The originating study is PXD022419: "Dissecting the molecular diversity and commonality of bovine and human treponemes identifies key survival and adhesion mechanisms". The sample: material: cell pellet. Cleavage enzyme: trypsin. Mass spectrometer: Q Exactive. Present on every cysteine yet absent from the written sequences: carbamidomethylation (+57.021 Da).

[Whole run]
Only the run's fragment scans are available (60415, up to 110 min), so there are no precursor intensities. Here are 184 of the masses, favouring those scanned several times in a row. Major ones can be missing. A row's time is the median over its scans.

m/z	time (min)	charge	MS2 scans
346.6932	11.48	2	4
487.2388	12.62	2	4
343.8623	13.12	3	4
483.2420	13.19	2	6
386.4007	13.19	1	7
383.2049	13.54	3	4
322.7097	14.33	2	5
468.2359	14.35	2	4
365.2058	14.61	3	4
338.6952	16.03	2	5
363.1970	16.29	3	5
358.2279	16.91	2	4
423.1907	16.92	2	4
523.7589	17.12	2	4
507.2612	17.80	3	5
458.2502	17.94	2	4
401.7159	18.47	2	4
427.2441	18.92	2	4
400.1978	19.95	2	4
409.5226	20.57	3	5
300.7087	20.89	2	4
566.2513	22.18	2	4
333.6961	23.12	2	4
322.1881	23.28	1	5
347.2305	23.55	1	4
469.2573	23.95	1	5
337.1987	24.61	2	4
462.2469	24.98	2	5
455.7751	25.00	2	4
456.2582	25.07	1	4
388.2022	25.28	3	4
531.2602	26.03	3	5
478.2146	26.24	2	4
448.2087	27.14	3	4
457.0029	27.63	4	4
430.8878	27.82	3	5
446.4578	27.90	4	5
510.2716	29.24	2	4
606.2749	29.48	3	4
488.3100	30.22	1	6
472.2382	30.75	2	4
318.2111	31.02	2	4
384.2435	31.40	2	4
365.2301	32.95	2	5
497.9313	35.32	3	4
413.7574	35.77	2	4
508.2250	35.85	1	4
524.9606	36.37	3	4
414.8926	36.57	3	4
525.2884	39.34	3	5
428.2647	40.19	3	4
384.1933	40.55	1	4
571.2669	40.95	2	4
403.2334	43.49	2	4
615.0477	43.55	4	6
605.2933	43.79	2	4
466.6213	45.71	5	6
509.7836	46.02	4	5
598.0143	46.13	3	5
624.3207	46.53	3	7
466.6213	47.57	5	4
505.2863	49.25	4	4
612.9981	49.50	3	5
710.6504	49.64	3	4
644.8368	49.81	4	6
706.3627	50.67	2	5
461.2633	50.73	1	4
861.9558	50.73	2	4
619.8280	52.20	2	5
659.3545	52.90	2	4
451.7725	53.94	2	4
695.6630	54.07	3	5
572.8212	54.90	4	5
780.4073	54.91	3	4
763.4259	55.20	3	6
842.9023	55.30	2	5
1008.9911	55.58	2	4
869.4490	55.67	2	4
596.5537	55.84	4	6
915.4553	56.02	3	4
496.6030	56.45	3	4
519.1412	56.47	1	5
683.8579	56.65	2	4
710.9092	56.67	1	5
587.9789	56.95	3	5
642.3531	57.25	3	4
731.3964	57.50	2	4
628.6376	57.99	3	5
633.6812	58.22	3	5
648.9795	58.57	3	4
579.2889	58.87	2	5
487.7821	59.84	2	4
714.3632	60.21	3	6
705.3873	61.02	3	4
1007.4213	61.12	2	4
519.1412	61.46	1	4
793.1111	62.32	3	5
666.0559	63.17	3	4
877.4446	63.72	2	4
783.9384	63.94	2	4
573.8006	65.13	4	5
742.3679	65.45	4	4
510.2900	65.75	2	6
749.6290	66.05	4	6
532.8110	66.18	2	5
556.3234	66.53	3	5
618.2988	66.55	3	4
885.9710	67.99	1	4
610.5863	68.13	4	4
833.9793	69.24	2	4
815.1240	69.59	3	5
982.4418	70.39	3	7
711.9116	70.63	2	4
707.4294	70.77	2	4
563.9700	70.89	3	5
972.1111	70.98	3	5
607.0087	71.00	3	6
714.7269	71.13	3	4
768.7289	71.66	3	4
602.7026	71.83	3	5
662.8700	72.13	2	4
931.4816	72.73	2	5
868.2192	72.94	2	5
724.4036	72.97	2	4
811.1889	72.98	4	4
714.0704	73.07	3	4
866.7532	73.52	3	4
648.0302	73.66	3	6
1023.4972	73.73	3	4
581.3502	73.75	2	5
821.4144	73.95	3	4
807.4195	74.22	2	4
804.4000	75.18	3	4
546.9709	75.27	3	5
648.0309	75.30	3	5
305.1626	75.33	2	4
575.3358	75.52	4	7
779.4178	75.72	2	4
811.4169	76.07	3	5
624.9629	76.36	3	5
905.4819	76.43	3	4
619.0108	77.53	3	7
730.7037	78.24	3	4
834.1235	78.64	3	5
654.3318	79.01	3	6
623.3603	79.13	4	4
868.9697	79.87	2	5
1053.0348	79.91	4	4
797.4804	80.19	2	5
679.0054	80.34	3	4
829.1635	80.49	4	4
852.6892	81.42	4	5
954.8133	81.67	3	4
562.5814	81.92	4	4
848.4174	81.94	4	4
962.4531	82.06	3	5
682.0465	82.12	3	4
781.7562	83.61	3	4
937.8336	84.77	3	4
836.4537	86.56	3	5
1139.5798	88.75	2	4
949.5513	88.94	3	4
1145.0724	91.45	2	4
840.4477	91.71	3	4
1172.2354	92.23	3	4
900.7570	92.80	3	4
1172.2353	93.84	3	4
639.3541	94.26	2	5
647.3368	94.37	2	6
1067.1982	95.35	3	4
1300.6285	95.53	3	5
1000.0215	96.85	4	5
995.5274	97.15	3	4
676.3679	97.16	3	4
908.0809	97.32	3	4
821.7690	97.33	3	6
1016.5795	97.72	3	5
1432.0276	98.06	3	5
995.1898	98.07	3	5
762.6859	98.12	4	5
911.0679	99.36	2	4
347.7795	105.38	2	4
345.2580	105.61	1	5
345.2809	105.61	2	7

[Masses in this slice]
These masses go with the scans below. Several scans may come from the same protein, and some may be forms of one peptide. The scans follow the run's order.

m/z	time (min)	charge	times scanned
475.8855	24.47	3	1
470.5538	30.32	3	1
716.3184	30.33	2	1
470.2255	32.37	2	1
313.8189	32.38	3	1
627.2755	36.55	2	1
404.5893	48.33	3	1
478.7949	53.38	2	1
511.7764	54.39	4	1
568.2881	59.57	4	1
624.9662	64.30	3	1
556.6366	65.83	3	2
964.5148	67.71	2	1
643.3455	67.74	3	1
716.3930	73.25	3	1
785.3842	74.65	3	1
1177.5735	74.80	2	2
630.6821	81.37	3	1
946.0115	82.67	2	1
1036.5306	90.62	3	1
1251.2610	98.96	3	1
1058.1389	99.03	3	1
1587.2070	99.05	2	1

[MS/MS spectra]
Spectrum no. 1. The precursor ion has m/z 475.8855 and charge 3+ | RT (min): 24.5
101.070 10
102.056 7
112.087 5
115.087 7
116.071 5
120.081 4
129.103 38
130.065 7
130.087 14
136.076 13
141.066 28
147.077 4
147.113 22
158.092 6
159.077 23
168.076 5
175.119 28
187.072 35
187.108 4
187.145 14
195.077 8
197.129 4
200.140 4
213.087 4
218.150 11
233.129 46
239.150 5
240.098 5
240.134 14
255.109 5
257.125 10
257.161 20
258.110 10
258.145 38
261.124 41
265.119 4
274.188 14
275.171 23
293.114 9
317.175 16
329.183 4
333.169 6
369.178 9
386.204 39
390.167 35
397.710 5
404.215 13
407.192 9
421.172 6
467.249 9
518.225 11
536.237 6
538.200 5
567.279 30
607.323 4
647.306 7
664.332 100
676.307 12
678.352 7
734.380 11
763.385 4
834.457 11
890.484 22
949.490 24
Possible sequences:
#1 EM[Oxidation]ILCEDSEKR: 40%
#2 NRADTDYWQEK: 10%
Another sequence also explains some of the peaks.
Peak assignments, assuming the first: 102.056 [a(1)], 112.087 [Imm-R-NH3], 158.092 [y(1)-NH3], 175.119 [y(1)], 213.087 [b(2)-CH4SO], 390.167 [b(3)]

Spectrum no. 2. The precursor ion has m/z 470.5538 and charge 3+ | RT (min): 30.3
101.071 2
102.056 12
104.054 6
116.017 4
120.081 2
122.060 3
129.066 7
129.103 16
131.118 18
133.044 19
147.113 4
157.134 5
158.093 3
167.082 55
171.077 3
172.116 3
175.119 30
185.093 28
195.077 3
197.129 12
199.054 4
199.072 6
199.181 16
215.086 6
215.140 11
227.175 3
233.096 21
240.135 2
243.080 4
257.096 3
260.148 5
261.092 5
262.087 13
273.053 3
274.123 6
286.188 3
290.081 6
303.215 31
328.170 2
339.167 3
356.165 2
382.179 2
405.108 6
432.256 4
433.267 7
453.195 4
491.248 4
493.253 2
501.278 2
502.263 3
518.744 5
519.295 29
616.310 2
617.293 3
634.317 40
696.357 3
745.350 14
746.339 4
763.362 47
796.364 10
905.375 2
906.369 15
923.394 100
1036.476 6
Possible sequences:
#1 EMILCEDSEKR: 99%
Peak assignments: 102.056 [a(1)], 104.054 [Imm-M], 133.044 [Imm-C(cam)], 158.093 [y(1)-NH3], 175.119 [y(1)], 199.181 [internal-IL-CO], 227.175 [internal-IL], 233.096 [a(2)], 243.080 [b(2)-H2O], 260.148 [y(4) 2+], 261.092 [b(2)], 262.087 [internal-CE-CO], 274.123 [internal-LC], 286.188 [y(2)-NH3], 290.081 [internal-CE], 303.215 [y(2)], 356.165 [b(3)-H2O], 382.179 [y(6) 2+], 405.108 [internal-CED], 432.256 [y(3)], 453.195 [y(7)-H2O 2+], 501.278 [y(4)-H2O], 502.263 [y(4)-NH3], 518.744 [y(8) 2+], 519.295 [y(4)], 616.310 [y(5)-H2O], 617.293 [y(5)-NH3], 634.317 [y(5)], 745.350 [y(6)-H2O], 746.339 [y(6)-NH3], 763.362 [y(6)], 905.375 [y(7)-H2O], 906.369 [y(7)-NH3], 923.394 [y(7)], 1036.476 [y(8)]

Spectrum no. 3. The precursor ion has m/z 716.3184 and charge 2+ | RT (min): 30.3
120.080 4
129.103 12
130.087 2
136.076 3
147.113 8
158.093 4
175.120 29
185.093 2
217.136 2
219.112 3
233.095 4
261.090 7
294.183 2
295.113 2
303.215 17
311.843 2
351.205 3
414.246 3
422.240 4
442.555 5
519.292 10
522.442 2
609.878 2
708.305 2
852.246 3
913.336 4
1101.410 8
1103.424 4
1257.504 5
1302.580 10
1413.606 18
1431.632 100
Relative to scan 2, the neutral mass is about 21.98 Da heavier. Recurring here: scan 2's b(2), y(1), y(2) and y(4).
Possible sequences:
#1 EMILCEDSEKR with a sodium ion in place of a proton (+21.982 Da) (unlocalised): 90%
Peak assignments: 158.093 [y(1)-NH3], 175.120 [y(1)], 233.095 [a(2)], 261.090 [b(2)], 303.215 [y(2)], 414.246 [y(3)-H2O], 519.292 [y(4)], 913.336 [b(7)], 1257.504 [b(10)], 1302.580 [y(10)], 1431.632 [precursor]

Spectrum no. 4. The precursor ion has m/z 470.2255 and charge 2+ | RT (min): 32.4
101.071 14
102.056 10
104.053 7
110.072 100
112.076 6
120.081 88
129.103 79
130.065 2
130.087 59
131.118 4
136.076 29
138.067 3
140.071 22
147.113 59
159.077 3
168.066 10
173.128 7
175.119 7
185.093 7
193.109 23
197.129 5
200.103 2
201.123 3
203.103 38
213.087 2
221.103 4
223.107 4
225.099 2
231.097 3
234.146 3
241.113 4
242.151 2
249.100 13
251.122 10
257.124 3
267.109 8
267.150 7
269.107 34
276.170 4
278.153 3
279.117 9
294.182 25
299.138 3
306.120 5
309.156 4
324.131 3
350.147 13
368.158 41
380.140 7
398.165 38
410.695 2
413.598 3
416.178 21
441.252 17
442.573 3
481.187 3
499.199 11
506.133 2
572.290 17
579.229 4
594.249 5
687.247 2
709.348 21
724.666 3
Possible sequences:
#1 TEHMFFK: 99%
Peak assignments: 102.056 [Imm-E], 104.053 [Imm-M], 110.072 [Imm-H], 120.081 [Imm-F], 129.103 [y(1)-H2O], 130.087 [y(1)-NH3], 147.113 [y(1)], 203.103 [a(2)], 213.087 [b(2)-H2O], 231.097 [b(2)], 241.113 [internal-HM-CO], 249.100 [internal-EH-H2O], 251.122 [internal-MF-CO], 267.109 [internal-EH], 269.107 [internal-HM], 276.170 [y(2)-H2O], 279.117 [internal-MF], 294.182 [y(2)], 350.147 [b(3)-H2O], 368.158 [b(3)], 410.695 [y(6)-H2O 2+], 416.178 [internal-HMF], 441.252 [y(3)], 481.187 [b(4)-H2O], 499.199 [b(4)], 572.290 [y(4)], 709.348 [y(5)]

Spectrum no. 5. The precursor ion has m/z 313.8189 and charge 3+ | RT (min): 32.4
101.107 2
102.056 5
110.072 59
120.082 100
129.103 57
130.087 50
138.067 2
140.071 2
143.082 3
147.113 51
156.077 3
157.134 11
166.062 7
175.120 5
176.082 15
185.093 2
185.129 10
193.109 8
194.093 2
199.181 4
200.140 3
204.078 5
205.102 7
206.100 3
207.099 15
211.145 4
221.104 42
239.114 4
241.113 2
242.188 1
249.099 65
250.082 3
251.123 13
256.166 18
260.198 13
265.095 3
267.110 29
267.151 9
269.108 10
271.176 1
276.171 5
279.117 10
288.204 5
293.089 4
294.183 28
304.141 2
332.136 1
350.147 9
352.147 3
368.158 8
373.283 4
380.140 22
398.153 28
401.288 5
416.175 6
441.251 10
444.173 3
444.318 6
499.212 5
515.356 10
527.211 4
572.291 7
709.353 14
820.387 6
The same neutral mass as scan 4, at another charge and at about the same time. Recurring here: that scan's b(3), y(1), y(2), y(3), y(4) and y(5).
Possible sequences:
#1 TEHMFFK: 99%
Peak assignments: 101.107 [Imm-K], 102.056 [Imm-E], 110.072 [Imm-H], 120.082 [Imm-F], 129.103 [y(1)-H2O], 130.087 [y(1)-NH3], 147.113 [y(1)], 239.114 [internal-EH-CO], 241.113 [internal-HM-CO], 249.099 [internal-EH-H2O], 251.123 [internal-MF-CO], 267.110 [internal-EH], 269.108 [internal-HM], 276.171 [y(2)-H2O], 279.117 [internal-MF], 294.183 [y(2)], 350.147 [b(3)-H2O], 368.158 [b(3)], 380.140 [internal-EHM-H2O], 398.153 [internal-EHM], 416.175 [internal-HMF], 441.251 [y(3)], 572.291 [y(4)], 709.353 [y(5)], 820.387 [y(6)-H2O]

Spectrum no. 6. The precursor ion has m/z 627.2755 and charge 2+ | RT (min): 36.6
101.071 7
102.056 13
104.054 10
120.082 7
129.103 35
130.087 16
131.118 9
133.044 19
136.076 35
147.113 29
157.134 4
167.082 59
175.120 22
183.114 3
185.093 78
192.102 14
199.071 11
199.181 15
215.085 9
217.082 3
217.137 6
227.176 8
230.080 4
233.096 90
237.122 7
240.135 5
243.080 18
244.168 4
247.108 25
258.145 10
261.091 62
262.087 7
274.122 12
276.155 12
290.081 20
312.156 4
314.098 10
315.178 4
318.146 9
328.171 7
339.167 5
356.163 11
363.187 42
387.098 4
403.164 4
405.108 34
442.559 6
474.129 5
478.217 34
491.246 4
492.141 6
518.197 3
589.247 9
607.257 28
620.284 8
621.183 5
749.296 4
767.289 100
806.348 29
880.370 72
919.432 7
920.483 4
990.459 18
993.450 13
Relative to scan 2, the neutral mass is about 156.10 Da lighter. Recurring here: scan 2's b(2). Moved by the same mass: that scan's y(2) to 147.113 (y(1) here), y(3) to 276.155 (y(2) here), y(4) to 363.187 (y(3) here), y(5) to 478.217 (y(4) here), y(6) to 607.257 (y(5) here).
Possible sequences:
#1 EMILCEDSEK: 99%
Peak assignments: 102.056 [a(1)], 104.054 [Imm-M], 129.103 [y(1)-H2O], 130.087 [y(1)-NH3], 133.044 [Imm-C(cam)], 147.113 [y(1)], 199.071 [internal-SE-H2O], 199.181 [internal-IL-CO], 217.082 [internal-SE], 227.176 [internal-IL], 233.096 [a(2)], 243.080 [b(2)-H2O], 258.145 [y(2)-H2O], 261.091 [b(2)], 262.087 [internal-CE-CO], 274.122 [internal-LC], 276.155 [y(2)], 290.081 [internal-CE], 356.163 [b(3)-H2O], 363.187 [y(3)], 387.098 [internal-CED-H2O], 403.164 [internal-LCE], 405.108 [internal-CED], 478.217 [y(4)], 492.141 [internal-CEDS], 589.247 [y(5)-H2O], 607.257 [y(5)], 767.289 [y(6)], 880.370 [y(7)], 993.450 [y(8)]

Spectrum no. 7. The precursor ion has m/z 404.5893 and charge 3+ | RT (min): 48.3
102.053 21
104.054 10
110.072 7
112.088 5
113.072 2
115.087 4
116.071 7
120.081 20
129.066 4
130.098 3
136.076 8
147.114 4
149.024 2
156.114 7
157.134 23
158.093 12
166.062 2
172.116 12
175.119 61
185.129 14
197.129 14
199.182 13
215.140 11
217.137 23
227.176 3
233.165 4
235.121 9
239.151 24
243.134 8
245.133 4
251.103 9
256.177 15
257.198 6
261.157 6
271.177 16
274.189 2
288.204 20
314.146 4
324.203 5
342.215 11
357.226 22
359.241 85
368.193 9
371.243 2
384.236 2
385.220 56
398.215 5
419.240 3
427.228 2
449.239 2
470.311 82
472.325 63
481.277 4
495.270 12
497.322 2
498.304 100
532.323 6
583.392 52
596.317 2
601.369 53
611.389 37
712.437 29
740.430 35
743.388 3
Possible sequences:
#1 VRELIEIAIR: 99%
Peak assignments: 112.088 [Imm-R-NH3], 157.134 [internal-IA-CO], 158.093 [y(1)-NH3], 175.119 [y(1)], 185.129 [internal-IA], 199.182 [internal-LI-CO], 215.140 [internal-EL-CO], 227.176 [internal-LI], 239.151 [b(2)-NH3], 243.134 [internal-EL], 256.177 [b(2)], 271.177 [y(2)-NH3], 288.204 [y(2)], 342.215 [y(3)-NH3], 357.226 [a(3)], 359.241 [y(3)], 368.193 [b(3)-NH3], 385.220 [b(3)], 470.311 [a(4)], 472.325 [y(4)], 481.277 [b(4)-NH3], 498.304 [b(4)], 583.392 [a(5)], 601.369 [y(5)], 611.389 [b(5)], 712.437 [a(6)], 740.430 [b(6)]
Likely also present: MILLFTPHNK, 3+, precursor 405.23. Ions: 147.114 [y(1)], 245.133 [b(2)], 261.157 [y(2)], 398.215 [y(3)], 495.270 [y(4)], 596.317 [y(5)], 743.388 [y(6)]

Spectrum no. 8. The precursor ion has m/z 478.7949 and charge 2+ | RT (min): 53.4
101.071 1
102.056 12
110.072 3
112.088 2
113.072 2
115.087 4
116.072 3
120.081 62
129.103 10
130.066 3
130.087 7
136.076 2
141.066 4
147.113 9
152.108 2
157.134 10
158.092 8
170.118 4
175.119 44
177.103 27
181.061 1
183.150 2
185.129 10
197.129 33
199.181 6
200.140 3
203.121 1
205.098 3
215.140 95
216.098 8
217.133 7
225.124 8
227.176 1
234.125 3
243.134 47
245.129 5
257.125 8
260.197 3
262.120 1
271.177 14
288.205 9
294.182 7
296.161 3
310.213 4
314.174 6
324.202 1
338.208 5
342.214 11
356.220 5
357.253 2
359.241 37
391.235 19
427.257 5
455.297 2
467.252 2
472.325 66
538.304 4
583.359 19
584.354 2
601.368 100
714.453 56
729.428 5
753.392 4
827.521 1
Compared with scan 7, this peptide measures about 255.17 Da lighter. Shared peaks include scan 7's y(1), y(2), y(3), y(4) and y(5). Shifted by that mass: that scan's b(4) to 243.134 (b(2) here), b(5) to 356.220 (b(3) here).
Possible sequences:
#1 ELIEIAIR: 99%
Peak assignments: 102.056 [a(1)], 112.088 [Imm-R-NH3], 157.134 [internal-IA-CO], 158.092 [y(1)-NH3], 175.119 [y(1)], 185.129 [internal-IA], 199.181 [internal-LI-CO], 215.140 [a(2)], 225.124 [b(2)-H2O], 227.176 [internal-LI], 243.134 [b(2)], 271.177 [y(2)-NH3], 288.205 [y(2)], 296.161 [internal-EIA-H2O], 314.174 [internal-EIA], 338.208 [b(3)-H2O], 342.214 [y(3)-NH3], 356.220 [b(3)], 359.241 [y(3)], 427.257 [internal-IEIA], 455.297 [y(4)-NH3], 467.252 [b(4)-H2O], 472.325 [y(4)], 583.359 [y(5)-H2O], 601.368 [y(5)], 714.453 [y(6)]

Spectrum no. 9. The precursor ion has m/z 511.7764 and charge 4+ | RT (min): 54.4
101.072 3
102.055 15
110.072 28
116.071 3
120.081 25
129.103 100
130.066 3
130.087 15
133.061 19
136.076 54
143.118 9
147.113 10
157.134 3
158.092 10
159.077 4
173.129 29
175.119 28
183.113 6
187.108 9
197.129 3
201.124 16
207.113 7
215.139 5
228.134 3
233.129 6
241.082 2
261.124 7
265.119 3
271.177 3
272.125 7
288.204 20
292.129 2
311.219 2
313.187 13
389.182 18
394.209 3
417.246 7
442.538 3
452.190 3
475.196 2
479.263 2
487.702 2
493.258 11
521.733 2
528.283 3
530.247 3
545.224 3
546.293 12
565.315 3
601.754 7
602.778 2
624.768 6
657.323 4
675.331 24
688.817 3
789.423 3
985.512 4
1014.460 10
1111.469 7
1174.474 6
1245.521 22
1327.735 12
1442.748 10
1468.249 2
Possible sequences:
#1 KIEGHSYLGISALEEEIR: 90%
Peak assignments: 102.055 [Imm-E], 110.072 [Imm-H], 136.076 [Imm-Y], 158.092 [y(1)-NH3], 175.119 [y(1)], 271.177 [y(2)-NH3], 288.204 [y(2)], 417.246 [y(3)], 493.258 [b(9) 2+], 528.283 [y(4)-H2O], 546.293 [y(4)], 565.315 [b(5)], 657.323 [y(5)-H2O], 675.331 [y(5)], 985.512 [b(9)]

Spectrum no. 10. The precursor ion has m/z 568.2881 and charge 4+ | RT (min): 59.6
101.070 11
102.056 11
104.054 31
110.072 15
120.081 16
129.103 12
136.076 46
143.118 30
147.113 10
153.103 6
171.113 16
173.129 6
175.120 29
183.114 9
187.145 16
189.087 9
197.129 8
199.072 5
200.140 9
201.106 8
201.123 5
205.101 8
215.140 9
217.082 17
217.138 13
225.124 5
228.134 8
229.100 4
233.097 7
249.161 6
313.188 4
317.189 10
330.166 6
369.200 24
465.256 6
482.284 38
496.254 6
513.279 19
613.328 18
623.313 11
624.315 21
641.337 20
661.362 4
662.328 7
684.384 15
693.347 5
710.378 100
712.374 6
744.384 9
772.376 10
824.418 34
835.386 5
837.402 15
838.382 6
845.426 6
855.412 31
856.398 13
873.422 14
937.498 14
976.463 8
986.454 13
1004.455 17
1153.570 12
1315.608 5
Possible sequences:
#1 QLRDQMTMLSEINPMLGHR: 99%
Peak assignments: 101.070 [a(1)], 102.056 [Imm-E], 104.054 [Imm-M], 110.072 [Imm-H], 143.118 [internal-LG-CO], 171.113 [internal-LG], 173.129 [internal-LS-CO], 175.120 [y(1)], 183.114 [internal-LS-H2O], 189.087 [internal-SE-CO], 199.072 [internal-SE-H2O], 200.140 [internal-IN-CO], 201.106 [internal-PM-CO], 201.123 [internal-LS], 205.101 [internal-MT-CO], 217.082 [internal-SE], 225.124 [b(2)-NH3], 228.134 [internal-IN], 229.100 [internal-PM], 233.097 [internal-MT], 330.166 [internal-LSE], 369.200 [y(3)], 465.256 [y(4)-NH3], 482.284 [y(4)], 496.254 [b(4)-NH3], 513.279 [b(4)], 613.328 [y(5)], 624.315 [b(5)-NH3], 641.337 [b(5)], 693.347 [y(6)-NH3], 710.378 [y(6)], 744.384 [a(6)], 772.376 [b(6)], 824.418 [y(7)], 845.426 [a(7)], 855.412 [b(7)-H2O], 856.398 [b(7)-NH3], 873.422 [b(7)], 937.498 [y(8)], 986.454 [b(8)-H2O], 1004.455 [b(8)], 1153.570 [y(10)], 1315.608 [b(11)-H2O]

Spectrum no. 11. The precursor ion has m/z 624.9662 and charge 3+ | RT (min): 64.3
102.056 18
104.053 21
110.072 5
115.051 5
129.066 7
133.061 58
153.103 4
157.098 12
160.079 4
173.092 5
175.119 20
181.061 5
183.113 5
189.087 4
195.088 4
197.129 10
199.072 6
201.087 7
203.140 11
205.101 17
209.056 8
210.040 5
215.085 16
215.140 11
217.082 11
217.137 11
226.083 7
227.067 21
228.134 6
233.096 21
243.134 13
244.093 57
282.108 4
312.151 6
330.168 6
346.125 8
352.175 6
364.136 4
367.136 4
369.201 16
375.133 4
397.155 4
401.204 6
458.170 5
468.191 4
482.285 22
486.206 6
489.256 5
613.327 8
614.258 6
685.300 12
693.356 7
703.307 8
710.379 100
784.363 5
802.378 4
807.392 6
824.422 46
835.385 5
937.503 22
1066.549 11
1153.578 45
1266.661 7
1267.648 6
Against scan 10, the neutral mass is about 397.25 Da lighter. The peaks in common include that scan's y(1), y(3), y(4), y(5), y(6), y(7), y(8) and y(10). Shifted by that mass: scan 10's b(5) to 244.093 (b(2) here), b(6) to 375.133 (b(3) here).
Possible sequences:
#1 DQMTMLSEINPMLGHR: 99%
Peak assignments: 102.056 [Imm-E], 104.053 [Imm-M], 110.072 [Imm-H], 175.119 [y(1)], 189.087 [internal-SE-CO], 195.088 [internal-GH], 199.072 [internal-SE-H2O], 205.101 [internal-MT-CO], 215.085 [internal-MT-H2O], 215.140 [internal-EI-CO], 217.082 [internal-SE], 226.083 [b(2)-H2O], 227.067 [b(2)-NH3], 228.134 [internal-IN], 233.096 [internal-MT], 243.134 [internal-EI], 244.093 [b(2)], 330.168 [internal-LSE], 346.125 [internal-MTM-H2O], 352.175 [y(3)-NH3], 364.136 [internal-MTM], 369.201 [y(3)], 375.133 [b(3)], 458.170 [b(4)-H2O], 482.285 [y(4)], 613.327 [y(5)], 693.356 [y(6)-NH3], 710.379 [y(6)], 807.392 [y(7)-NH3], 824.422 [y(7)], 937.503 [y(8)], 1066.549 [y(9)], 1153.578 [y(10)], 1266.661 [y(11)]

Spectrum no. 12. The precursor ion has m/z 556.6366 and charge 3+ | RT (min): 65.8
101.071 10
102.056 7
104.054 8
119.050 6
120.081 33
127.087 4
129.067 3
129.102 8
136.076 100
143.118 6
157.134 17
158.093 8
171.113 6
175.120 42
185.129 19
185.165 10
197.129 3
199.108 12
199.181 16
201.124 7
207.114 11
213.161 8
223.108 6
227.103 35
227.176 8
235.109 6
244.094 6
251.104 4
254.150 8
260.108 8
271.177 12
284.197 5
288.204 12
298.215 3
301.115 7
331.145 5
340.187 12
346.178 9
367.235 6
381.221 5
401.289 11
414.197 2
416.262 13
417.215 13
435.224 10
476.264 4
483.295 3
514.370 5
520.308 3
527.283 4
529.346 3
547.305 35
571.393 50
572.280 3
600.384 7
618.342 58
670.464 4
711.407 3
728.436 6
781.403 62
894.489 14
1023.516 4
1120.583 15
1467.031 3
Possible sequences:
#1 IAISYPEIYAMQIR: 99%
Peak assignments: 101.071 [Imm-Q], 102.056 [Imm-E], 104.054 [Imm-M], 136.076 [Imm-Y], 157.134 [a(2)], 158.093 [y(1)-NH3], 175.120 [y(1)], 185.129 [b(2)], 199.108 [internal-PE-CO], 201.124 [internal-IS], 207.114 [internal-YA-CO], 223.108 [internal-SY-CO], 227.103 [internal-PE], 235.109 [internal-YA], 251.104 [internal-SY], 260.108 [internal-MQ], 271.177 [y(2)-NH3], 288.204 [y(2)], 298.215 [b(3)], 331.145 [internal-AMQ], 340.187 [internal-PEI], 367.235 [b(4)-H2O], 416.262 [y(3)], 435.224 [internal-AISY], 547.305 [y(4)], 618.342 [y(5)], 781.403 [y(6)], 894.489 [y(7)], 1120.583 [y(9)]
Likely also present: LLDQGIAGDNVGLLLR, 3+, precursor 556.32. Ions: 227.176 [b(2)], 401.289 [y(3)], 514.370 [y(4)], 527.283 [b(5)], 571.393 [y(5)], 670.464 [y(6)], 711.407 [b(7)]

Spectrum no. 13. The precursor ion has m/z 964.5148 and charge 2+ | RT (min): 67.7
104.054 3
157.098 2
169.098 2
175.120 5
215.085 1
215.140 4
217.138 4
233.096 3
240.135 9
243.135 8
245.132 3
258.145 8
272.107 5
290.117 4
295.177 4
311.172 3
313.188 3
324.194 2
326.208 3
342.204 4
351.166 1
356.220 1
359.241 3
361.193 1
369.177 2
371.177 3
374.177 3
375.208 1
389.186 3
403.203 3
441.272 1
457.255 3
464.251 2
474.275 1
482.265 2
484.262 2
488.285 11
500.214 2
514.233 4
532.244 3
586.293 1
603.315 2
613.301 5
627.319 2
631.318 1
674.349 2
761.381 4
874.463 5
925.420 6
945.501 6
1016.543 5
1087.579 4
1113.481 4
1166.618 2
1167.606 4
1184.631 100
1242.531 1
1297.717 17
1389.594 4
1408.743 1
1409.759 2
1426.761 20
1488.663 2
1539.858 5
Possible sequences:
#1 VGTMIELPAAALSADEIAR: 99%
Peak assignments: 104.054 [Imm-M], 157.098 [b(2)], 169.098 [internal-PA], 175.120 [y(1)], 215.085 [internal-TM-H2O], 217.138 [internal-MI-CO], 233.096 [internal-TM], 240.135 [b(3)-H2O], 245.132 [internal-MI], 258.145 [b(3)], 272.107 [internal-GTM-H2O], 290.117 [internal-GTM], 311.172 [internal-PAAA], 356.220 [internal-IEL], 359.241 [y(3)], 361.193 [a(4)], 371.177 [b(4)-H2O], 374.177 [internal-MIE], 389.186 [b(4)], 403.203 [internal-GTMI], 464.251 [y(9)-H2O 2+], 484.262 [b(5)-H2O], 488.285 [y(4)], 603.315 [y(5)], 613.301 [b(6)-H2O], 631.318 [b(6)], 674.349 [y(6)], 761.381 [y(7)], 874.463 [y(8)], 945.501 [y(9)], 1016.543 [y(10)], 1087.579 [y(11)], 1166.618 [y(12)-H2O], 1167.606 [y(12)-NH3], 1184.631 [y(12)], 1297.717 [y(13)], 1408.743 [y(14)-H2O], 1426.761 [y(14)], 1539.858 [y(15)]
Likely also present: EIVVVFEGMPSYGGMTGR, 2+, precursor 964.97. Ions: 243.135 [b(2)], 342.204 [b(3)], 441.272 [b(4)], 925.420 [y(9)], 1113.481 [y(11)], 1242.531 [y(12)], 1389.594 [y(13)], 1488.663 [y(14)]

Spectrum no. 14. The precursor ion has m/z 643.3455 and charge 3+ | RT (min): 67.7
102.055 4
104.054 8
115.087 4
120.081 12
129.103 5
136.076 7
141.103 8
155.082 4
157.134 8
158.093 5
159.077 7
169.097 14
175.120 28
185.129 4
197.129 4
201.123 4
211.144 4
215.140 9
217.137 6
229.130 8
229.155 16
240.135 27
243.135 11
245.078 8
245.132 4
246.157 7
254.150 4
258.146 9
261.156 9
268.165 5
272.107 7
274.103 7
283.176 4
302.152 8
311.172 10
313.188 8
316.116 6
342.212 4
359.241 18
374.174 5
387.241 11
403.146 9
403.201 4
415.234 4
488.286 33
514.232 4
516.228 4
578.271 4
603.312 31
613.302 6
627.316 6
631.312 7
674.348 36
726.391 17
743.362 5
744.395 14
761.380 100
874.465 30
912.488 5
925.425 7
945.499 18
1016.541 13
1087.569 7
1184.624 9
Same neutral mass as scan 13, at another charge and at about the same time. Recurring here: scan 13's y(5), y(6), y(7), y(8), y(9), y(10), y(11) and y(12).
Possible sequences:
#1 VGTMIELPAAALSADEIAR: 99%
Peak assignments: 102.055 [Imm-E], 104.054 [Imm-M], 129.103 [a(2)], 141.103 [internal-PA-CO], 157.134 [internal-AL-CO], 158.093 [y(1)-NH3], 159.077 [internal-GT], 169.097 [internal-PA], 175.120 [y(1)], 185.129 [internal-AL], 201.123 [internal-LS], 211.144 [internal-LP], 215.140 [internal-IE-CO], 217.137 [internal-MI-CO], 229.130 [y(2)-NH3], 240.135 [b(3)-H2O], 243.135 [internal-IE], 245.078 [internal-DE], 245.132 [internal-MI], 246.157 [y(2)], 258.146 [b(3)], 274.103 [internal-SAD], 311.172 [internal-PAAA], 316.116 [internal-ADE], 342.212 [y(3)-NH3], 359.241 [y(3)], 374.174 [internal-MIE], 403.146 [internal-SADE], 403.201 [internal-GTMI], 488.286 [y(4)], 603.312 [y(5)], 613.302 [b(6)-H2O], 631.312 [b(6)], 674.348 [y(6)], 726.391 [b(7)-H2O], 744.395 [b(7)], 761.380 [y(7)], 874.465 [y(8)], 912.488 [b(9)], 945.499 [y(9)], 1016.541 [y(10)], 1087.569 [y(11)], 1184.624 [y(12)]

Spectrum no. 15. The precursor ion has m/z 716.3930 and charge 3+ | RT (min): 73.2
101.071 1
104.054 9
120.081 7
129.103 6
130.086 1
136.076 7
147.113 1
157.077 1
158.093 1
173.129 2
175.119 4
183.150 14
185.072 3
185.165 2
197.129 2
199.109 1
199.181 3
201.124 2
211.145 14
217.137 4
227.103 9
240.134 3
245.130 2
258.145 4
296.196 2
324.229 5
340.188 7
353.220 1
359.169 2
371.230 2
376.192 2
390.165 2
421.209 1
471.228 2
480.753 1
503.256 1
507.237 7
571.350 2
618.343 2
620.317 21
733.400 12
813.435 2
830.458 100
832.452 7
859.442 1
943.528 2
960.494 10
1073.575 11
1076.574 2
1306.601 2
Possible sequences:
#1 EKITVYPEIMIPLIMNSR: 99%
Peak assignments: 104.054 [Imm-M], 136.076 [Imm-Y], 158.093 [y(1)-NH3], 173.129 [internal-TV-CO], 175.119 [y(1)], 183.150 [internal-IP-CO], 199.109 [internal-PE-CO], 201.124 [internal-TV], 211.145 [internal-IP], 217.137 [internal-IM-CO], 227.103 [internal-PE], 240.134 [b(2)-H2O], 245.130 [internal-IM], 258.145 [b(2)], 324.229 [internal-IPL], 340.188 [internal-PEI], 353.220 [b(3)-H2O], 359.169 [y(3)-NH3], 371.230 [b(3)], 376.192 [y(3)], 390.165 [internal-YPE], 471.228 [internal-PEIM], 480.753 [b(8) 2+], 507.237 [y(4)], 571.350 [b(5)], 620.317 [y(5)], 733.400 [y(6)], 813.435 [b(7)-H2O], 830.458 [y(7)], 943.528 [y(8)], 960.494 [b(8)], 1073.575 [b(9)]

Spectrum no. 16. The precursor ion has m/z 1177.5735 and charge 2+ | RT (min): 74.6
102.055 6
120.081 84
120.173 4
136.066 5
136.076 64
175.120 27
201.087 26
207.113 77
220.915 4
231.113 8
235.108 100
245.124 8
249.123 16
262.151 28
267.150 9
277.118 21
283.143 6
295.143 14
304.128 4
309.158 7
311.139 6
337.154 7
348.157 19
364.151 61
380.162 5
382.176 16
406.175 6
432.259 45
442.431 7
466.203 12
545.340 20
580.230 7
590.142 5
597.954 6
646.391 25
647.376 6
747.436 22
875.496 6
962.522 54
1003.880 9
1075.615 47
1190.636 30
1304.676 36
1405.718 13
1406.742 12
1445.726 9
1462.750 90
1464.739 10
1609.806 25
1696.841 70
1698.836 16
Possible sequences:
#1 YAEFFSFGTNDLSQTTLGLSR: 99%
Peak assignments: 102.055 [Imm-E], 120.081 [Imm-F], 136.076 [Imm-Y], 175.120 [y(1)], 201.087 [internal-AE], 207.113 [a(2)], 235.108 [b(2)], 245.124 [y(2)-NH3], 249.123 [internal-EF-CO], 262.151 [y(2)], 267.150 [internal-FF-CO], 277.118 [internal-EF], 295.143 [internal-FF], 348.157 [internal-AEF], 364.151 [b(3)], 382.176 [internal-FFS], 432.259 [y(4)], 545.340 [y(5)], 646.391 [y(6)], 747.436 [y(7)], 875.496 [y(8)], 962.522 [y(9)], 1075.615 [y(10)], 1190.636 [y(11)], 1304.676 [y(12)], 1405.718 [y(13)], 1445.726 [y(14)-NH3], 1462.750 [y(14)], 1609.806 [y(15)], 1696.841 [y(16)]

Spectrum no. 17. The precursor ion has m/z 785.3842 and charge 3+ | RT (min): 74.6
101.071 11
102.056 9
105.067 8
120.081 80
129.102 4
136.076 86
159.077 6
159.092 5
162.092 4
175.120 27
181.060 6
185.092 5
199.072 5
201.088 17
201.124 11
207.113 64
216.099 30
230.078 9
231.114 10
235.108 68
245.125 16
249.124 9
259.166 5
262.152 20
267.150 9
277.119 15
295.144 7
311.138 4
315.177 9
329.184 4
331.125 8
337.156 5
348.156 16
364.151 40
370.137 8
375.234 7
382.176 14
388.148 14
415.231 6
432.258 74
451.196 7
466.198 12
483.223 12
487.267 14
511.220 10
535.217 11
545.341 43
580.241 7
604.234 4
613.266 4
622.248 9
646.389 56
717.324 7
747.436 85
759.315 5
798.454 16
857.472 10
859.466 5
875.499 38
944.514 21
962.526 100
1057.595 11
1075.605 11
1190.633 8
The same neutral mass as scan 16, in a different charge state and at about the same time. Shared peaks include that scan's y(4), y(5), y(6), y(7), y(8), y(9), y(10) and y(11).
Possible sequences:
#1 YAEFFSFGTNDLSQTTLGLSR: 99%
Peak assignments: 101.071 [Imm-Q], 102.056 [Imm-E], 120.081 [Imm-F], 136.076 [Imm-Y], 159.077 [internal-GT], 175.120 [y(1)], 201.088 [internal-AE], 201.124 [internal-LS], 207.113 [a(2)], 216.099 [internal-TN], 230.078 [internal-ND], 235.108 [b(2)], 245.125 [y(2)-NH3], 249.124 [internal-EF-CO], 262.152 [y(2)], 267.150 [internal-FF-CO], 277.119 [internal-EF], 295.144 [internal-FF], 329.184 [internal-LSQ], 331.125 [internal-TND], 348.156 [internal-AEF], 364.151 [b(3)], 375.234 [y(3)], 382.176 [internal-FFS], 388.148 [internal-GTND], 415.231 [y(4)-NH3], 432.258 [y(4)], 483.223 [a(4)], 511.220 [b(4)], 545.341 [y(5)], 646.389 [y(6)], 747.436 [y(7)], 875.499 [y(8)], 944.514 [y(9)-H2O], 962.526 [y(9)], 1057.595 [y(10)-H2O], 1075.605 [y(10)], 1190.633 [y(11)]

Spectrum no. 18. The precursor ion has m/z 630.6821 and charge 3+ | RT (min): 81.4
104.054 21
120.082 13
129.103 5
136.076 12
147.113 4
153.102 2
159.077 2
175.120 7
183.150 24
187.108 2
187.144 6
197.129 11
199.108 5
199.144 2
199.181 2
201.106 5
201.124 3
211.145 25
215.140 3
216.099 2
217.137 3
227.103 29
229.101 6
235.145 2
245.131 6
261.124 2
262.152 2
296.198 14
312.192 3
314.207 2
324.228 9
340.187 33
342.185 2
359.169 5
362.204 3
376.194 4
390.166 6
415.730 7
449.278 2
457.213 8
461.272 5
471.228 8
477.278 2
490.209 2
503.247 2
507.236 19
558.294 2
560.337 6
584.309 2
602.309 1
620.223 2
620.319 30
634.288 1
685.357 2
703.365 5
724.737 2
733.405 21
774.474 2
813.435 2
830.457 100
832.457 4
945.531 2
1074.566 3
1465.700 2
Against scan 15, the neutral mass is about 257.13 Da lighter. Recurring here: scan 15's y(1), y(3), y(4), y(5), y(6) and y(7). Moved by the same mass: that scan's b(8) to 703.365 (b(6) here).
Possible sequences:
#1 ITVYPEIMIPLIMNSR: 99%
Peak assignments: 104.054 [Imm-M], 136.076 [Imm-Y], 175.120 [y(1)], 183.150 [internal-IP-CO], 187.144 [a(2)], 197.129 [b(2)-H2O], 199.108 [internal-PE-CO], 201.124 [internal-TV], 211.145 [internal-IP], 215.140 [b(2)], 217.137 [internal-IM-CO], 227.103 [internal-PE], 245.131 [internal-IM], 261.124 [internal-YP], 262.152 [y(2)], 296.198 [b(3)-H2O], 314.207 [b(3)], 324.228 [internal-IPL], 340.187 [internal-PEI], 342.185 [internal-MIP], 359.169 [y(3)-NH3], 376.194 [y(3)], 390.166 [internal-YPE], 415.730 [y(7) 2+], 471.228 [internal-PEIM], 490.209 [y(4)-NH3], 503.247 [internal-YPEI], 507.236 [y(4)], 584.309 [internal-PEIMI], 602.309 [y(5)-H2O], 620.319 [y(5)], 685.357 [b(6)-H2O], 703.365 [b(6)], 733.405 [y(6)], 813.435 [y(7)-NH3], 830.457 [y(7)]

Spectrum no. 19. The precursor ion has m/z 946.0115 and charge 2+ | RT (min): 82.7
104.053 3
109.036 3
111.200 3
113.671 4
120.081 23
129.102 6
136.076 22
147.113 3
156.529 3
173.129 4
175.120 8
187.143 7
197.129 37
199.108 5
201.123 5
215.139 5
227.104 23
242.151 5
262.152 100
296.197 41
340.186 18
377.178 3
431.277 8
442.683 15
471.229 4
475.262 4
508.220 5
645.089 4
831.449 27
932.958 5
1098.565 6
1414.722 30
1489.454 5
Compared with scan 18, the neutral mass is about 0.98 Da heavier. Shared peaks include that scan's b(2), y(1) and y(2). Moved by the same mass: that scan's y(3) to 377.178, y(4) to 508.220, y(7) to 831.449.
Possible sequences:
#1 ITVYPEIMIPLIMN[Deamidated]SR: 90%
Peak assignments: 104.053 [Imm-M], 136.076 [Imm-Y], 173.129 [internal-TV-CO], 175.120 [y(1)], 187.143 [a(2)], 197.129 [b(2)-H2O], 199.108 [internal-PE-CO], 201.123 [internal-TV], 215.139 [b(2)], 227.104 [internal-PE], 262.152 [y(2)], 296.197 [b(3)-H2O], 340.186 [internal-PEI], 377.178 [y(3)], 471.229 [internal-PEIM], 508.220 [y(4)], 831.449 [y(7)]

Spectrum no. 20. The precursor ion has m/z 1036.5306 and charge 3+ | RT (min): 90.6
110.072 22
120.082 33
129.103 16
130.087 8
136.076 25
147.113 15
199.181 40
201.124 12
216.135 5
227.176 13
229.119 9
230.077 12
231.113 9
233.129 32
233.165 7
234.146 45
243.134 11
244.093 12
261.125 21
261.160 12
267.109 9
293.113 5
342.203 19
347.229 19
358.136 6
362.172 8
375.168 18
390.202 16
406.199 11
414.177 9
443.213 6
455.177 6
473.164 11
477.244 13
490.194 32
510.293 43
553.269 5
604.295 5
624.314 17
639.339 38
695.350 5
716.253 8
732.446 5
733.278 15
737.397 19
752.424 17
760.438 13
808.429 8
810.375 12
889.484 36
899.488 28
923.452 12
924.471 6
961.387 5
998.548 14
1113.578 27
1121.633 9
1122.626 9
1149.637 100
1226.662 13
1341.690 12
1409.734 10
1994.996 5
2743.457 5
Possible sequences:
#1 LLDAPLHEFLPYNDQDLDVFIEYLSK: 99%
Peak assignments: 110.072 [Imm-H], 120.082 [Imm-F], 129.103 [y(1)-H2O], 130.087 [y(1)-NH3], 136.076 [Imm-Y], 147.113 [y(1)], 199.181 [a(2)], 201.124 [internal-LS], 216.135 [y(2)-H2O], 227.176 [b(2)], 229.119 [internal-LD], 230.077 [internal-ND], 233.129 [internal-PY-CO], 233.165 [internal-FL-CO], 234.146 [y(2)], 243.134 [internal-IE], 244.093 [internal-DQ], 261.125 [internal-PY], 261.160 [internal-FL], 267.109 [internal-HE], 293.113 [internal-EY], 342.203 [b(3)], 347.229 [y(3)], 358.136 [internal-NDQ], 362.172 [internal-DVF], 375.168 [internal-PYN], 390.202 [internal-EFL], 406.199 [internal-IEY], 414.177 [internal-HEF], 443.213 [internal-DLDV], 473.164 [internal-NDQD], 477.244 [internal-PLHE], 490.194 [internal-PYND], 510.293 [b(5)], 553.269 [internal-FIEY], 624.314 [internal-PLHEF], 639.339 [y(5)], 732.446 [a(7)], 733.278 [internal-PYNDQD], 737.397 [internal-PLHEFL], 752.424 [y(6)], 760.438 [b(7)], 889.484 [b(8)], 899.488 [y(7)], 998.548 [y(8)], 1113.578 [y(9)], 1121.633 [a(10)], 1149.637 [b(10)], 1226.662 [y(10)], 1341.690 [y(11)], 1409.734 [b(12)], 1994.996 [b(17)]

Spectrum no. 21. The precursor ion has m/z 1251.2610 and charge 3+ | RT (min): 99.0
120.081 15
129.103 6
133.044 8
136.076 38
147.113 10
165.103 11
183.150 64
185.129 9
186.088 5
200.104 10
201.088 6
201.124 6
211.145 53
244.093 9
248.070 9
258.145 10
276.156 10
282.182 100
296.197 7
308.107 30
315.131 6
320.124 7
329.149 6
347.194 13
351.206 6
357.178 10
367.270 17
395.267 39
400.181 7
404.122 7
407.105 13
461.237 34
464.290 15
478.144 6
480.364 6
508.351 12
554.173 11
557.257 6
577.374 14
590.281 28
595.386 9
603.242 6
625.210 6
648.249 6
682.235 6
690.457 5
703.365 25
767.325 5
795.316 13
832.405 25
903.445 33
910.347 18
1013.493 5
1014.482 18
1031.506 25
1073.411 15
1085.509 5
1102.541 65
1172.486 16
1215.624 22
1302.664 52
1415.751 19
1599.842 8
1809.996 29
Possible sequences:
#1 FCMDAGLDYVSCSSYSVPIALLSIAQAEIENAEK: 99%
Peak assignments: 120.081 [Imm-F], 129.103 [y(1)-H2O], 133.044 [Imm-C(cam)], 136.076 [Imm-Y], 147.113 [y(1)], 183.150 [internal-PI-CO], 185.129 [internal-IA], 186.088 [internal-NA], 200.104 [internal-AQ], 201.088 [internal-AE], 201.124 [internal-LS], 211.145 [internal-PI], 244.093 [internal-EN], 248.070 [internal-SC], 258.145 [y(2)-H2O], 276.156 [y(2)], 282.182 [internal-PIA], 308.107 [b(2)], 315.131 [internal-ENA], 329.149 [internal-QAE], 347.194 [y(3)], 357.178 [internal-IEN], 395.267 [internal-PIAL], 400.181 [internal-AQAE], 407.105 [internal-CMD], 461.237 [y(4)], 478.144 [internal-CMDA], 508.351 [internal-PIALL], 554.173 [b(4)], 590.281 [y(5)], 595.386 [internal-PIALLS], 625.210 [b(5)], 682.235 [b(6)], 703.365 [y(6)], 767.325 [a(7)], 795.316 [b(7)], 832.405 [y(7)], 903.445 [y(8)], 910.347 [b(8)], 1013.493 [y(9)-H2O], 1014.482 [y(9)-NH3], 1031.506 [y(9)], 1073.411 [b(9)], 1085.509 [y(10)-NH3], 1102.541 [y(10)], 1172.486 [b(10)], 1215.624 [y(11)], 1302.664 [y(12)], 1415.751 [y(13)], 1809.996 [y(17)]

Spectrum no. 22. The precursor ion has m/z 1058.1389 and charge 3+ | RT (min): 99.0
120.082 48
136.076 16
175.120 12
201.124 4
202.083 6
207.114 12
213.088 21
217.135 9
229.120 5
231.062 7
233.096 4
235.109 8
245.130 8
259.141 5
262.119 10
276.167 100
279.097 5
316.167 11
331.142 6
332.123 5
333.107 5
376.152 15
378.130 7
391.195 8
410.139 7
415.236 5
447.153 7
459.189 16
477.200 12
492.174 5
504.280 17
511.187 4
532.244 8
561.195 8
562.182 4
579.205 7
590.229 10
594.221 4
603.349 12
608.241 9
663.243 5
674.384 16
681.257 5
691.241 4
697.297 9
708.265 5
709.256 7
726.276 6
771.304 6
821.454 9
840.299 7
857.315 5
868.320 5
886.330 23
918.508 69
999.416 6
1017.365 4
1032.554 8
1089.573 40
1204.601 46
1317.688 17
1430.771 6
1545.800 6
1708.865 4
Possible sequences:
#1 DDFNSFMPDYTMYDLIDGNPFAVLDTR: 99%
Peak assignments: 120.082 [Imm-F], 136.076 [Imm-Y], 175.120 [y(1)], 201.124 [internal-DL-CO], 202.083 [internal-NS], 207.114 [internal-SF-CO], 213.088 [internal-PD], 217.135 [internal-PF-CO], 229.120 [internal-DL], 231.062 [b(2)], 233.096 [internal-TM], 235.109 [internal-SF], 245.130 [internal-PF], 259.141 [y(2)-NH3], 262.119 [internal-FN], 276.167 [y(2)], 279.097 [internal-DY], 316.167 [internal-PFA], 376.152 [internal-PDY], 378.130 [b(3)], 391.195 [y(3)], 410.139 [internal-MYD], 415.236 [internal-PFAV], 477.200 [internal-PDYT], 492.174 [b(4)], 504.280 [y(4)], 511.187 [internal-DYTM], 561.195 [b(5)-H2O], 562.182 [b(5)-NH3], 579.205 [b(5)], 603.349 [y(5)], 608.241 [internal-PDYTM], 674.384 [y(6)], 708.265 [b(6)-H2O], 709.256 [b(6)-NH3], 726.276 [b(6)], 771.304 [internal-PDYTMY], 821.454 [y(7)], 857.315 [b(7)], 918.508 [y(8)], 1032.554 [y(9)], 1089.573 [y(10)], 1204.601 [y(11)], 1317.688 [y(12)], 1430.771 [y(13)], 1545.800 [y(14)], 1708.865 [y(15)]

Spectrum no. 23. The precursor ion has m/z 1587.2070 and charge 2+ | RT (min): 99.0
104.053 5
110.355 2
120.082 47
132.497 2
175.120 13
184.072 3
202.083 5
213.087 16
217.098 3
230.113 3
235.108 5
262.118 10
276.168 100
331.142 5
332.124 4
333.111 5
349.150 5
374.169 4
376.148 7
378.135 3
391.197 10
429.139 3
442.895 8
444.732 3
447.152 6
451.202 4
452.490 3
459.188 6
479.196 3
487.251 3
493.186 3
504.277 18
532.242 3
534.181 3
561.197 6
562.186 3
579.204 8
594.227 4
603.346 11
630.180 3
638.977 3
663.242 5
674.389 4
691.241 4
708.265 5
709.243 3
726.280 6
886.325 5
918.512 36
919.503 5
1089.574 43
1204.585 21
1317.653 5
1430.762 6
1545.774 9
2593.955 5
Possible sequences:
#1 DDFNSFMPDYTMYDLIDGNPFAVLDTR selected as M+1: 98%
Peak assignments: 104.053 [Imm-M], 120.082 [Imm-F], 175.120 [y(1)], 184.072 [internal-NS-H2O], 202.083 [internal-NS], 213.087 [internal-PD], 217.098 [internal-SF-H2O], 235.108 [internal-SF], 262.118 [internal-FN], 276.168 [y(2)], 331.142 [internal-FNS-H2O], 349.150 [internal-FNS], 374.169 [y(3)-NH3], 378.135 [b(3)], 391.197 [y(3)], 487.251 [y(4)-NH3], 504.277 [y(4)], 561.197 [b(5)-H2O], 562.186 [b(5)-NH3], 579.204 [b(5)], 603.346 [y(5)], 674.389 [y(6)], 708.265 [b(6)-H2O], 709.243 [b(6)-NH3], 726.280 [b(6)], 918.512 [y(8)], 1089.574 [y(10)], 1204.585 [y(11)], 1430.762 [y(13)], 1545.774 [y(14)]

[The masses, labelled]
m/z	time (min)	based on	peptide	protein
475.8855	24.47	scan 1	EM[Oxidation]ILCEDSEKR (only a guess)	Pyruvate, phosphate dikinase (A0AAE6IU69), if the peptide is right
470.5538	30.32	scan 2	EMILCEDSEKR	Pyruvate, phosphate dikinase (A0AAE6IU69)
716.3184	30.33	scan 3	EMILCEDSEKR and a sodium ion in place of a proton (+21.982 Da), position not fixed by the fragments	Pyruvate, phosphate dikinase (A0AAE6IU69)
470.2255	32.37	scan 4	TEHMFFK	Pyruvate, phosphate dikinase (A0AAE6IU69)
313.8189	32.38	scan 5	TEHMFFK	Pyruvate, phosphate dikinase (A0AAE6IU69)
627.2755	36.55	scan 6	EMILCEDSEK	Pyruvate, phosphate dikinase (A0AAE6IU69)
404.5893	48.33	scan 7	VRELIEIAIR	Pyruvate, phosphate dikinase (A0AAE6IU69)
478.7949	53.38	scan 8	ELIEIAIR	Pyruvate, phosphate dikinase (A0AAE6IU69)
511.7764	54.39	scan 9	KIEGHSYLGISALEEEIR	Pyruvate, phosphate dikinase (A0AAE6IU69)
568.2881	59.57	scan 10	QLRDQMTMLSEINPMLGHR	Pyruvate, phosphate dikinase (A0AAE6IU69)
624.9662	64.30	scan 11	DQMTMLSEINPMLGHR	Pyruvate, phosphate dikinase (A0AAE6IU69)
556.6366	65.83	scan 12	IAISYPEIYAMQIR	Pyruvate, phosphate dikinase (A0AAE6IU69)
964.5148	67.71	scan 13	VGTMIELPAAALSADEIAR	Pyruvate, phosphate dikinase (A0AAE6IU69)
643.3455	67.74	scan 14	VGTMIELPAAALSADEIAR	Pyruvate, phosphate dikinase (A0AAE6IU69)
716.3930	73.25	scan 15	EKITVYPEIMIPLIMNSR	Pyruvate, phosphate dikinase (A0AAE6IU69)
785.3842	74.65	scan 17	YAEFFSFGTNDLSQTTLGLSR	Pyruvate, phosphate dikinase (A0AAE6IU69)
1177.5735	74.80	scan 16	YAEFFSFGTNDLSQTTLGLSR	Pyruvate, phosphate dikinase (A0AAE6IU69)
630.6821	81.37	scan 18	ITVYPEIMIPLIMNSR	Pyruvate, phosphate dikinase (A0AAE6IU69)
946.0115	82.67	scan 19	ITVYPEIMIPLIMN[Deamidated]SR	Pyruvate, phosphate dikinase (A0AAE6IU69)
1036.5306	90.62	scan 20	LLDAPLHEFLPYNDQDLDVFIEYLSK	Pyruvate, phosphate dikinase (A0AAE6IU69)
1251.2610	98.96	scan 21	FCMDAGLDYVSCSSYSVPIALLSIAQAEIENAEK	Pyruvate, phosphate dikinase (A0AAE6IU69)
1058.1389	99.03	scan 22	DDFNSFMPDYTMYDLIDGNPFAVLDTR	Pyruvate, phosphate dikinase (A0AAE6IU69)
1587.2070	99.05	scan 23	DDFNSFMPDYTMYDLIDGNPFAVLDTR selected as M+1	Pyruvate, phosphate dikinase (A0AAE6IU69)

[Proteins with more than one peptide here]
- Scans 2, 3, 4, 5, 6, 7, 8, 9, 10, 11, 12, 13, 14, 15, 16, 17, 18, 19, 20, 21, 22 and 23: 16 peptides of Pyruvate, phosphate dikinase (FUT82_10535, A0AAE6IU69, Treponema phagedenis). These scans cover residues 551-557, 566-576, 607-632, 642-660, 664-677, 689-706, 716-733, 745-821 and 847-880 of its 912 residues. Scan 1 may belong here too.